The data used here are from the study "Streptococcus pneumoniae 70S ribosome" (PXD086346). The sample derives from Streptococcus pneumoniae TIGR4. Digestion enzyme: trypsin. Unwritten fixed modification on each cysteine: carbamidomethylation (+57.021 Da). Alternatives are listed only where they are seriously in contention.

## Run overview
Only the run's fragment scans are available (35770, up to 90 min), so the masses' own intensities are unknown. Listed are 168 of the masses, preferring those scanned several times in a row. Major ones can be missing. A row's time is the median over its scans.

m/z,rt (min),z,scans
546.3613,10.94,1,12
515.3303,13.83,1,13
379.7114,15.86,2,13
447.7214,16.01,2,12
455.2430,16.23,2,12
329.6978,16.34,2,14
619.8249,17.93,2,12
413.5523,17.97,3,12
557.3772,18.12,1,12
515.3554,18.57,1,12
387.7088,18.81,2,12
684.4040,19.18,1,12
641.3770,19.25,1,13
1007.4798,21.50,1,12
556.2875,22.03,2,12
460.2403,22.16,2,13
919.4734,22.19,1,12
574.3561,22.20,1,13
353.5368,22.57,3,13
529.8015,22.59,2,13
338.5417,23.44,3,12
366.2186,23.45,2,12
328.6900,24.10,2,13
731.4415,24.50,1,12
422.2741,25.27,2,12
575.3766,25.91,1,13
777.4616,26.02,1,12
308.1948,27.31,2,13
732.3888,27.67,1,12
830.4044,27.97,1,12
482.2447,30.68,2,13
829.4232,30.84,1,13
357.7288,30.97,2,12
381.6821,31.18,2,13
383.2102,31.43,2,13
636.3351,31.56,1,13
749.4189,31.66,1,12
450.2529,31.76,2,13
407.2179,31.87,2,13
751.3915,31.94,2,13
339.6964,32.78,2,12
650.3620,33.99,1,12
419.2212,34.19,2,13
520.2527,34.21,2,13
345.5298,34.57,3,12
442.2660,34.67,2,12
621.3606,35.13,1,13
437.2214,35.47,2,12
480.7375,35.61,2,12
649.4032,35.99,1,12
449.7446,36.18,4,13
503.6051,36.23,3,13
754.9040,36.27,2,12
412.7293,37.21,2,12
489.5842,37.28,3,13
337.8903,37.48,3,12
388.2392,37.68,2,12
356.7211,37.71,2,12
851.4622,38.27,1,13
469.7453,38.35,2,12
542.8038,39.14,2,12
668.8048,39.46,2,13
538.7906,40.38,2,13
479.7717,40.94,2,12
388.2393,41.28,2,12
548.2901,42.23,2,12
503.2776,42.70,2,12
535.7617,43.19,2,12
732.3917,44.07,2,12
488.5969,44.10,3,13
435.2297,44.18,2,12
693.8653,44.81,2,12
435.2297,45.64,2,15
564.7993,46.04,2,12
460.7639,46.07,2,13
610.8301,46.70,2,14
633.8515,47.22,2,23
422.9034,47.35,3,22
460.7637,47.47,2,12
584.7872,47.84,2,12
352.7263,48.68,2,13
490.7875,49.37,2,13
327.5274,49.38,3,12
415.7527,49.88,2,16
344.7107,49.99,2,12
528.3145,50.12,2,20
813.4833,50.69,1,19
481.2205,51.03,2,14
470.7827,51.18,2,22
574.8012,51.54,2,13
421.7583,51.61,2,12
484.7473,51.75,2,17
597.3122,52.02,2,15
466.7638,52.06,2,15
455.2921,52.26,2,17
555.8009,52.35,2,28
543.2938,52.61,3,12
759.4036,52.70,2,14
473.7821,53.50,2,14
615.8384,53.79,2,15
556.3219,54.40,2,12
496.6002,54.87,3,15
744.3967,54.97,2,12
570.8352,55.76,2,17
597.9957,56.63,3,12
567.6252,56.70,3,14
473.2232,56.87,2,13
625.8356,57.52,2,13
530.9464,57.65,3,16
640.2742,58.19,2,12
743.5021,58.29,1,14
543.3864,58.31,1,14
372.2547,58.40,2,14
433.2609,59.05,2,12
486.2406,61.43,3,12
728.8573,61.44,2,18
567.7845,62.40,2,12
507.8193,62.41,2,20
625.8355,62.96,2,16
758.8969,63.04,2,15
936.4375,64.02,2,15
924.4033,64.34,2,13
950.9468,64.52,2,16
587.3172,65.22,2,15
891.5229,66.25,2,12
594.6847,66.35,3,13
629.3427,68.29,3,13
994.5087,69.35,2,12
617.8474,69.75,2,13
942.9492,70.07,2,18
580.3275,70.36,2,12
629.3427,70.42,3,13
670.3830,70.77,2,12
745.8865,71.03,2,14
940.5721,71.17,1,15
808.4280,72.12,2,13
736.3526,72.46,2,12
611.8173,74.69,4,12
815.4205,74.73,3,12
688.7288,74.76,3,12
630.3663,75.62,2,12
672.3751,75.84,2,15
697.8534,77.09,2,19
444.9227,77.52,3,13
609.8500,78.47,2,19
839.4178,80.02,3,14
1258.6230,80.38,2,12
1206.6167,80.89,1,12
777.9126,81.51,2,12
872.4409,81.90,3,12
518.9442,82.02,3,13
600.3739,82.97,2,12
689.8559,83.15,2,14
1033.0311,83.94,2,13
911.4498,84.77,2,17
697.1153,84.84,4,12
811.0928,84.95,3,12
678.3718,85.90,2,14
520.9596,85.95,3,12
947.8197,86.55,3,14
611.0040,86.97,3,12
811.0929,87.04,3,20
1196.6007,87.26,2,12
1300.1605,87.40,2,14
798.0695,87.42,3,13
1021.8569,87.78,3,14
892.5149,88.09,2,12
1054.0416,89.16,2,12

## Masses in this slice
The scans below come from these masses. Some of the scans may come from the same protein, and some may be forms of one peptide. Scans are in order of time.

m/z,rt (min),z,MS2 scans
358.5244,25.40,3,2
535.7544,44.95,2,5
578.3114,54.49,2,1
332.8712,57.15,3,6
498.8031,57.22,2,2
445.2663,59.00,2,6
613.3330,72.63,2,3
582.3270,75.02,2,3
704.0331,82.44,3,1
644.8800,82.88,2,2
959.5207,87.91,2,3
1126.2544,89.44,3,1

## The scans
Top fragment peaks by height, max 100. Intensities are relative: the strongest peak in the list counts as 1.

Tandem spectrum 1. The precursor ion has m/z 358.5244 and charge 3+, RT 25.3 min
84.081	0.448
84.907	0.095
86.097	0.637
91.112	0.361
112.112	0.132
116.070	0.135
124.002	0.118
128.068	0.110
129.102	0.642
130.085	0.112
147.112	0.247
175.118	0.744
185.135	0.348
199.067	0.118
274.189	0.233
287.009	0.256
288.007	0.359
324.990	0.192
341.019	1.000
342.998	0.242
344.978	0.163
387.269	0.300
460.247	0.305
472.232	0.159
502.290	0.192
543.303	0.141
Peptide matches: no confident match

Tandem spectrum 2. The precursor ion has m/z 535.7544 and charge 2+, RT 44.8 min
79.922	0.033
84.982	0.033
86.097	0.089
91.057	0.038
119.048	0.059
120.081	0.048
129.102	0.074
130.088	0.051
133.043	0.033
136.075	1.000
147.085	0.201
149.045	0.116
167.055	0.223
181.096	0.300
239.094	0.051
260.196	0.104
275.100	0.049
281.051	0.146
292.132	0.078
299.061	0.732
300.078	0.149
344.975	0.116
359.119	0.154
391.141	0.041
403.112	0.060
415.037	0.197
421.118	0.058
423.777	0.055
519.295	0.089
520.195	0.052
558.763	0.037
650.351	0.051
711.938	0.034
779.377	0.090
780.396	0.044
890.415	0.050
Peptide matches:
#1 YQEMCVIK, 90%
Protein: Capsular polysaccharide biosynthesis protein Cps4H (cps4H, A0A0H2UNF4)
Assigned peaks:
- 136.075: immonium Y
- 260.196: y2
- 779.377: y6
- 519.295: y4
- 86.097: immonium L/I
- 292.132: b2
- 129.102: y1-H2O
- 403.112: int EMC-H2O
- 421.118: int EMC
- 130.088: y1-NH3
- 890.415: y7-NH3
- 275.100: b2-NH3
- 133.043: immonium C(cam)

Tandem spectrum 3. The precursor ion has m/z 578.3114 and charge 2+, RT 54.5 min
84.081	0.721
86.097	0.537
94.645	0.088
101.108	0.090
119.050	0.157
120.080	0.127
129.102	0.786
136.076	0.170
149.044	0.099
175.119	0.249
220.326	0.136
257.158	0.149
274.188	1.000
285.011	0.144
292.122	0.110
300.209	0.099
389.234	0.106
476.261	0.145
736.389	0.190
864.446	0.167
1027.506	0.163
Peptide matches:
#1 KYQFLSDVR, 99%
Protein: Capsular polysaccharide biosynthesis protein Cps4H (cps4H, A0A0H2UNF4)
Assigned peaks:
- 84.081: immonium K-NH3
- 86.097: immonium L/I
- 175.119: y1
- 736.389: y6
- 136.076: immonium Y
- 864.446: y7
- 1027.506: y8
- 257.158: y2-NH3
- 120.080: immonium F
- 101.108: a1

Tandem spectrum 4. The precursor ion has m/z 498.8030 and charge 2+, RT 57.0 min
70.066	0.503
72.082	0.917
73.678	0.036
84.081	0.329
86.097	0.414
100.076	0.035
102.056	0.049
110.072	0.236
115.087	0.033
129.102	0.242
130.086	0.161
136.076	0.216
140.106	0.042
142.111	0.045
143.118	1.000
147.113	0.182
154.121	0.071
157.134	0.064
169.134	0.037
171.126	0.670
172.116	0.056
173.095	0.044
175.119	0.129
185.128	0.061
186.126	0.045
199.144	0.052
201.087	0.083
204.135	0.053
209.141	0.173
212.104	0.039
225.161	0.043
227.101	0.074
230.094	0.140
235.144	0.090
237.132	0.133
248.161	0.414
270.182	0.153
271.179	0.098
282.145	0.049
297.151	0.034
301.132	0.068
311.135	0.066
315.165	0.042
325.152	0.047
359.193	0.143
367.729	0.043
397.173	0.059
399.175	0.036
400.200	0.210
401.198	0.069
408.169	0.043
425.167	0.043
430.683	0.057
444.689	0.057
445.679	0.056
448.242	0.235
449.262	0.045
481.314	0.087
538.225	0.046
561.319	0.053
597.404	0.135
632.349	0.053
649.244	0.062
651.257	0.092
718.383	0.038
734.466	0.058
Peptide matches:
#1 VYHVPLLR, 90%
Protein: Capsular polysaccharide biosynthesis protein Cps4H (cps4H, A0A0H2UNF4)
Assigned peaks:
- 72.082: immonium V
- 70.066: immonium P
- 86.097: immonium L/I
- 110.072: immonium H
- 136.076: immonium Y
- 400.200: b3
- 597.404: y5
- 175.119: y1
- 271.179: y2-NH3
- 235.144: a2
- 481.314: y4-NH3
- 734.466: y6
- 449.262: y7++

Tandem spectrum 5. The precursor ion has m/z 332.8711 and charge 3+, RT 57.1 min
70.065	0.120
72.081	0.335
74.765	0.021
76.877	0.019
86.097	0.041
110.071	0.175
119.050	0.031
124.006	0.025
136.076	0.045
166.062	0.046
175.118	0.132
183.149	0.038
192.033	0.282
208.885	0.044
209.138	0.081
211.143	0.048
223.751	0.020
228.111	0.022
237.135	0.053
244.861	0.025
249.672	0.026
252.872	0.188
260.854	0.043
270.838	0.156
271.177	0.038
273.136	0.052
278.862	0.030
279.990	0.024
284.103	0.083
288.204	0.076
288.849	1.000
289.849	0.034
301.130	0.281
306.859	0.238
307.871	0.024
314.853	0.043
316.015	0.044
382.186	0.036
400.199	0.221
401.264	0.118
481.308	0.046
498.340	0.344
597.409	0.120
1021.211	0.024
Same neutral mass as scan 4, in a different charge state and at about the same time. Shared peaks include that scan's b3, y1 and y5.
Peptide matches:
#1 VYHVPLLR, 99%
Protein: Capsular polysaccharide biosynthesis protein Cps4H (cps4H, A0A0H2UNF4)
Assigned peaks:
- 498.340: y4
- 72.081: immonium V
- 400.199: b3
- 110.071: immonium H
- 175.118: y1
- 597.409: y5
- 70.065: immonium P
- 288.204: y2
- 481.308: y4-NH3
- 136.076: immonium Y
- 86.097: immonium L/I
- 271.177: y2-NH3
- 382.186: b3-H2O
- 249.672: y4++

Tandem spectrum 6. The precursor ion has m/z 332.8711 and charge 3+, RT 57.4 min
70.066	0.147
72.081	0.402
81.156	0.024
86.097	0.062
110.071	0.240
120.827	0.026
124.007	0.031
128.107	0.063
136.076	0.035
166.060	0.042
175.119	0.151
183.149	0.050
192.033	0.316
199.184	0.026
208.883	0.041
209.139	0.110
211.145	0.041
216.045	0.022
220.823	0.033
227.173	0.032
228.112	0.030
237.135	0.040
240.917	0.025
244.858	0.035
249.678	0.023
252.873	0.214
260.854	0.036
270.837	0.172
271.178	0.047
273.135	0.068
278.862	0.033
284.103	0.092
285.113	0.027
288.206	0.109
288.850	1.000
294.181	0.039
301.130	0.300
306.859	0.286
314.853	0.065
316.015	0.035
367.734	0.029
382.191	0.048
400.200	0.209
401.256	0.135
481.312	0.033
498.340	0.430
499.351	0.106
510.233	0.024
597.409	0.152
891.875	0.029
Same precursor as scan 5 and at about the same time. Recurring here: that scan's b3, y1, y2, y4, y4++ and y5.
Peptide matches:
#1 VYHVPLLR, 99%
Protein: Capsular polysaccharide biosynthesis protein Cps4H (cps4H, A0A0H2UNF4)
Assigned peaks:
- 498.340: y4
- 72.081: immonium V
- 110.071: immonium H
- 400.200: b3
- 597.409: y5
- 175.119: y1
- 70.066: immonium P
- 288.206: y2
- 86.097: immonium L/I
- 382.191: b3-H2O
- 271.178: y2-NH3
- 136.076: immonium Y
- 481.312: y4-NH3
- 367.734: y6++
- 249.678: y4++

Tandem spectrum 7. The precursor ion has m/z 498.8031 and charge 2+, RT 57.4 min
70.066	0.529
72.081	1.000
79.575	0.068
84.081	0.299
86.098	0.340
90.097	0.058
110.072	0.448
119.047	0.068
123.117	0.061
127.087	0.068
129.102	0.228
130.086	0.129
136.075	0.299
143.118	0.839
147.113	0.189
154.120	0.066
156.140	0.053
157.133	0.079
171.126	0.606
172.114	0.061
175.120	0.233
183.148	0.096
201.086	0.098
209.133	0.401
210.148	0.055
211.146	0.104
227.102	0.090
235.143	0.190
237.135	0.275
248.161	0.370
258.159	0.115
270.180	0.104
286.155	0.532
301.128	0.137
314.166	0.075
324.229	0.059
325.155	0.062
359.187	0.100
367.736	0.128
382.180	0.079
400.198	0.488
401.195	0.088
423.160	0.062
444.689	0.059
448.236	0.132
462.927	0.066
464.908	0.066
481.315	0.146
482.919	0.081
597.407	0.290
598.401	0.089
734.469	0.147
The same neutral mass as scan 5, in a different charge state and at about the same time. Shared peaks include that scan's b3, y1 and y5.
Peptide matches:
#1 VYHVPLLR, 80%
Protein: Capsular polysaccharide biosynthesis protein Cps4H (cps4H, A0A0H2UNF4), if the peptide is right
Assigned peaks:
- 72.081: immonium V
- 70.066: immonium P
- 400.198: b3
- 110.072: immonium H
- 86.098: immonium L/I
- 136.075: immonium Y
- 597.407: y5
- 237.135: int HV
- 175.120: y1
- 235.143: a2
- 734.469: y6
- 481.315: y4-NH3
- 301.128: int YH
- 367.736: y6++
- 211.146: int PL
- 183.148: int PL-CO
- 324.229: int PLL

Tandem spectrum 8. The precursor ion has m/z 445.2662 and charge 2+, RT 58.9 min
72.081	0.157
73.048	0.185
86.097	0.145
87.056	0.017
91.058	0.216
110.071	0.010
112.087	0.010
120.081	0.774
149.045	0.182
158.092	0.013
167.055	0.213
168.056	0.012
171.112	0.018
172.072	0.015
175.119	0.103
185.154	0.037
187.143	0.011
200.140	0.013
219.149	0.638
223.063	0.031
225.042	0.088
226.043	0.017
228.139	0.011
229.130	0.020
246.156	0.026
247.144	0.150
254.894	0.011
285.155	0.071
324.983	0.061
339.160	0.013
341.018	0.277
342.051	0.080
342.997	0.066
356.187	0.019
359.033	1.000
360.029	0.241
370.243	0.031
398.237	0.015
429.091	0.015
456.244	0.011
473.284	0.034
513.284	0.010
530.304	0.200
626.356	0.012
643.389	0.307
Peptide matches:
#1 FVLGNIAR, 99%
Protein: Capsular polysaccharide biosynthesis protein Cps4H (cps4H, A0A0H2UNF4)
Assigned peaks:
- 120.081: immonium F
- 219.149: a2
- 643.389: y6
- 530.304: y5
- 72.081: immonium V
- 247.144: b2
- 86.097: immonium L/I
- 175.119: y1
- 285.155: int LGN
- 473.284: y4
- 246.156: y2
- 229.130: b2-H2O
- 171.112: int LG
- 87.056: immonium N
- 398.237: int LGNI
- 172.072: int GN
- 158.092: y1-NH3
- 513.284: b5-H2O
- 112.087: immonium R-NH3

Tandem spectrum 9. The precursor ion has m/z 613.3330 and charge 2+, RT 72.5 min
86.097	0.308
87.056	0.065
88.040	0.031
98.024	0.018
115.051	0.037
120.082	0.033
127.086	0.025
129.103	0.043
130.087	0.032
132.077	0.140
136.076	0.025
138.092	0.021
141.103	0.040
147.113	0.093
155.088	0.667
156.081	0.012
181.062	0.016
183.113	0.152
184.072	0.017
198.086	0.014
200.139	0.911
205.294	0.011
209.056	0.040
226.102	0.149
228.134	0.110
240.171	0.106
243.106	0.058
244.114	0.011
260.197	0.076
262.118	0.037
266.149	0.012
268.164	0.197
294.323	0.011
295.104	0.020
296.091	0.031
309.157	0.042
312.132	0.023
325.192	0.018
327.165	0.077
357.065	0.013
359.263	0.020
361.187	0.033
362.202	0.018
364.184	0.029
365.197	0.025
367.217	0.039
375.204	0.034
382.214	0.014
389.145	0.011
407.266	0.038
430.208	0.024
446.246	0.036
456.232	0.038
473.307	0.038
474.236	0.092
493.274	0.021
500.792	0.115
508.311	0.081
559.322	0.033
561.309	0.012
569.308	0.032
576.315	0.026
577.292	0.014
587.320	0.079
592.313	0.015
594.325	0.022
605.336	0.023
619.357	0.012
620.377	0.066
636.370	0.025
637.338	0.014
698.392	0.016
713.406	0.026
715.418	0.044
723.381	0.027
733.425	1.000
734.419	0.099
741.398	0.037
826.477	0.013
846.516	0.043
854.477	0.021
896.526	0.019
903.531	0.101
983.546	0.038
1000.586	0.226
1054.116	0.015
Peptide matches:
#1 NQSYLFNVLK, 90%
Protein: Capsular polysaccharide biosynthesis protein Cps4H (cps4H, A0A0H2UNF4)
Assigned peaks:
- 86.097: immonium L/I
- 147.113: y1
- 260.197: y2
- 620.377: y5
- 87.056: a1
- 243.106: b2
- 129.103: y1-H2O
- 473.307: y4
- 983.546: y8
- 120.082: immonium F
- 130.087: y1-NH3
- 136.076: immonium Y
- 312.132: b3-H2O
- 359.263: y3
- 896.526: y7

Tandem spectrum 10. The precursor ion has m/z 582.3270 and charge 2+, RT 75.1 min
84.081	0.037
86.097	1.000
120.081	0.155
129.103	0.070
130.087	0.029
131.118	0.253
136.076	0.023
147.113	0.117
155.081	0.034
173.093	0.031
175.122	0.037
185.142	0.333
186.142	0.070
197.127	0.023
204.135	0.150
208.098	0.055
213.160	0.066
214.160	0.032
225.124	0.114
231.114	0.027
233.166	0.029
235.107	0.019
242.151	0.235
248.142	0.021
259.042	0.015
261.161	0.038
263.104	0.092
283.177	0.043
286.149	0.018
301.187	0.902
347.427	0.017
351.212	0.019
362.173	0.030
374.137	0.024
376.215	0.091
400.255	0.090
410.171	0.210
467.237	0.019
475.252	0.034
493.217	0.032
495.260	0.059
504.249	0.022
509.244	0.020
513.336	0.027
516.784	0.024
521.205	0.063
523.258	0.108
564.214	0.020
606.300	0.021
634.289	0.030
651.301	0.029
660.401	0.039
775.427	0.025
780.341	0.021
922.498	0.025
Peptide matches:
#1 IQFDFIVPGK, 99%
Protein: Capsular polysaccharide biosynthesis protein Cps4H (cps4H, A0A0H2UNF4)
Assigned peaks:
- 86.097: immonium L/I
- 301.187: y3
- 242.151: b2
- 410.171: int FDF
- 120.081: immonium F
- 204.135: y2
- 147.113: y1
- 225.124: b2-NH3
- 523.258: int FDFI
- 263.104: int FD
- 400.255: y4
- 129.103: y1-H2O
- 213.160: int IV
- 283.177: y3-H2O
- 660.401: y6
- 261.161: int FI
- 84.081: immonium K-NH3
- 155.081: int PG
- 475.252: int DFIV
- 634.289: b5-NH3
- 130.087: y1-NH3
- 233.166: int FI-CO
- 651.301: b5
- 513.336: y5
- 922.498: y8
- 775.427: y7
- 516.784: y9-H2O++
- 197.127: int VP
- 504.249: b4
- 235.107: int FD-CO

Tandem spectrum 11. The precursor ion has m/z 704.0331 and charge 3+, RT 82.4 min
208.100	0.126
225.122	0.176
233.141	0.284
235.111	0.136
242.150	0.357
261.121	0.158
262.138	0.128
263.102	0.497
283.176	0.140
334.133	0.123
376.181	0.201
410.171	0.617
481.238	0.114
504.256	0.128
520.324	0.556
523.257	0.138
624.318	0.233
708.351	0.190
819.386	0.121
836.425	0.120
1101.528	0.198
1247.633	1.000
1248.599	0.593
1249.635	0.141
Peptide matches:
#1 IQFDFIVPGKEQGFLEDK, 90%
Protein: Capsular polysaccharide biosynthesis protein Cps4H (cps4H, A0A0H2UNF4)
Assigned peaks:
- 1247.633: y11
- 410.171: int FDF
- 242.150: b2
- 624.318: y11++
- 708.351: y6
- 225.122: b2-NH3
- 283.176: int PGK
- 523.257: int FDFI
- 262.138: y2
- 819.386: y7-NH3
- 836.425: y7

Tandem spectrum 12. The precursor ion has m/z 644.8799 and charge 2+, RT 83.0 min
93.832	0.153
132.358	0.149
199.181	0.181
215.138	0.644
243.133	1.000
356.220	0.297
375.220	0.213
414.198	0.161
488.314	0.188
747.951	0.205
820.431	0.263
Peptide matches:
#1 IEIIFNAIDLK, 90%
Protein: Capsular polysaccharide biosynthesis protein Cps4H (cps4H, A0A0H2UNF4)
Assigned peaks:
- 243.133: b2
- 215.138: a2
- 356.220: b3
- 375.220: y3
- 488.314: y4
- 414.198: int NAID

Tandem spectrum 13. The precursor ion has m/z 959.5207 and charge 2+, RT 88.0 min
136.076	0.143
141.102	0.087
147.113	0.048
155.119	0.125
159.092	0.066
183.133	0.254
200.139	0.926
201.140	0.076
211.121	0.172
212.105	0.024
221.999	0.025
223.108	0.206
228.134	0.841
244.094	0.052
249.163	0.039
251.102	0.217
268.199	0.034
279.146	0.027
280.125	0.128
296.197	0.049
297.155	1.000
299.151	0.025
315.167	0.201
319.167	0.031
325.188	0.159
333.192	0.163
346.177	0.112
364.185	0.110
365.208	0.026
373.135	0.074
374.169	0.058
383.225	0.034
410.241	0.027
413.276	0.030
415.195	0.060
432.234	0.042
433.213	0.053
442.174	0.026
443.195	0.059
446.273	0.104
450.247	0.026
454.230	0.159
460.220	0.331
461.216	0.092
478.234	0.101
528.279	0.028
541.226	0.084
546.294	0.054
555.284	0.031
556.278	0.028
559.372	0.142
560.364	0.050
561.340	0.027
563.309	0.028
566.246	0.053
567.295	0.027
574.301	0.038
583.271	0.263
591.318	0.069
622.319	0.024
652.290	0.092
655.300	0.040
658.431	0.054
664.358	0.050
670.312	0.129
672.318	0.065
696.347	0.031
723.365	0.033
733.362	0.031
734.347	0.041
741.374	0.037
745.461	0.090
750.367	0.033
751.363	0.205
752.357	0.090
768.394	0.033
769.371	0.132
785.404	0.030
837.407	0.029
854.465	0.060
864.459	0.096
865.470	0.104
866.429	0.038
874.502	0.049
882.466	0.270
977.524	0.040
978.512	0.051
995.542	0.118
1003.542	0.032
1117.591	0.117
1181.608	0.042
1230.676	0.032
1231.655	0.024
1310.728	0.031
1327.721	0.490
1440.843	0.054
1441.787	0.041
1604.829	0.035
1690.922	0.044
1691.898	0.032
Peptide matches:
#1 NISYLPINEESVLLWK, 99%
Protein: Capsular polysaccharide biosynthesis protein Cps4H (cps4H, A0A0H2UNF4)
Assigned peaks:
- 297.155: b3-H2O
- 200.139: a2
- 228.134: b2
- 1327.721: y11
- 460.220: b4-H2O
- 583.271: int PINEE
- 251.102: int SY
- 223.108: int SY-CO
- 315.167: b3
- 333.192: y2
- 325.188: int PIN
- 454.230: int PINE
- 136.076: immonium Y
- 1117.591: y9
- 346.177: int ISY-H2O
- 364.185: int ISY
- 446.273: y3
- 478.234: b4
- 745.461: y6
- 373.135: int NEE
- 591.318: b5
- 159.092: immonium W
- 658.431: y5
- 244.094: int NE
- 664.358: y11++
- 874.502: y7
- 147.113: y1
- 1690.922: y14
- 1230.676: y10
- 1003.542: y8
- 413.276: int SVLL

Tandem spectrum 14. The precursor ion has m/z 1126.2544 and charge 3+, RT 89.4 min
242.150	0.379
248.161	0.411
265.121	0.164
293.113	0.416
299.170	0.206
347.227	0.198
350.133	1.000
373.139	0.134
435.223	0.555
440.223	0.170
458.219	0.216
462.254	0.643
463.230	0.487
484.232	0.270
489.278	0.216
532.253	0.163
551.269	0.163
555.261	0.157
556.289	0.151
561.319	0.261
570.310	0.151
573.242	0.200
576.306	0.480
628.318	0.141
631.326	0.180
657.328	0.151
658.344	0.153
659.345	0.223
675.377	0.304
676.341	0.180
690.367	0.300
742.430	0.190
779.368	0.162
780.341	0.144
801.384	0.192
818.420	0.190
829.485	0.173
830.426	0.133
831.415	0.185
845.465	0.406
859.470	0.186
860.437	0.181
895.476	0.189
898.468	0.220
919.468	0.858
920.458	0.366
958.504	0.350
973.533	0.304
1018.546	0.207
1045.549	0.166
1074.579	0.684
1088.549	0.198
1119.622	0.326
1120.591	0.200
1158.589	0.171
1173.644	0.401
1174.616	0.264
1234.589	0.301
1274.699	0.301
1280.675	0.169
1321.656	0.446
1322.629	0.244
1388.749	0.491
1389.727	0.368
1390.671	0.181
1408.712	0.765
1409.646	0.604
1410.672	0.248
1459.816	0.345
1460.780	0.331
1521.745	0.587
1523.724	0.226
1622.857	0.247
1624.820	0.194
Peptide matches:
#1 YEGLPVSLVEAQASGLQILSSDTVTQEVDVTK, 90%
Protein: Capsular polysaccharide biosynthesis protein Cps4H (cps4H, A0A0H2UNF4)
Assigned peaks:
- 350.133: b3
- 919.468: y8
- 462.254: y4
- 1521.745: y14
- 1321.656: y12
- 293.113: b2
- 248.161: y2
- 958.504: y18-NH3++
- 690.367: y6
- 561.319: y5
- 659.345: b6
- 458.219: int VTQE
- 1018.546: y9
- 299.170: int GLQ
- 1120.591: precursor-NH3+++
- 347.227: y3
- 801.384: y7-NH3
- 818.420: y7
- 859.470: b8
- 1390.671: y13-H2O
- 1158.589: b11
- 265.121: a2

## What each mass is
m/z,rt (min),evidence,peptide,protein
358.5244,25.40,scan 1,unknown,-
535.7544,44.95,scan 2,YQEMCVIK,cps4H
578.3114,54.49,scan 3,KYQFLSDVR,cps4H
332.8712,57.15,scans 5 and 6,VYHVPLLR,cps4H
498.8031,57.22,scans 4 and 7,VYHVPLLR,cps4H
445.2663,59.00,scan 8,FVLGNIAR,cps4H
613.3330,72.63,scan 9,NQSYLFNVLK,cps4H
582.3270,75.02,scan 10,IQFDFIVPGK,cps4H
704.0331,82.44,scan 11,IQFDFIVPGKEQGFLEDK,cps4H
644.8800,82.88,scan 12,IEIIFNAIDLK,cps4H
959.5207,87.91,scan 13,NISYLPINEESVLLWK,cps4H
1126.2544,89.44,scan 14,YEGLPVSLVEAQASGLQILSSDTVTQEVDVTK,cps4H

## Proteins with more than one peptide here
- Scans 2, 3, 4, 5, 6, 8, 9, 10, 11, 12, 13 and 14: 10 peptides of Capsular polysaccharide biosynthesis protein Cps4H (cps4H, A0A0H2UNF4). These scans cover residues 32-49, 57-64, 163-182, 195-202, 208-217, 278-325 and 363-370 of its 372 residues. Scan 7 may belong here too.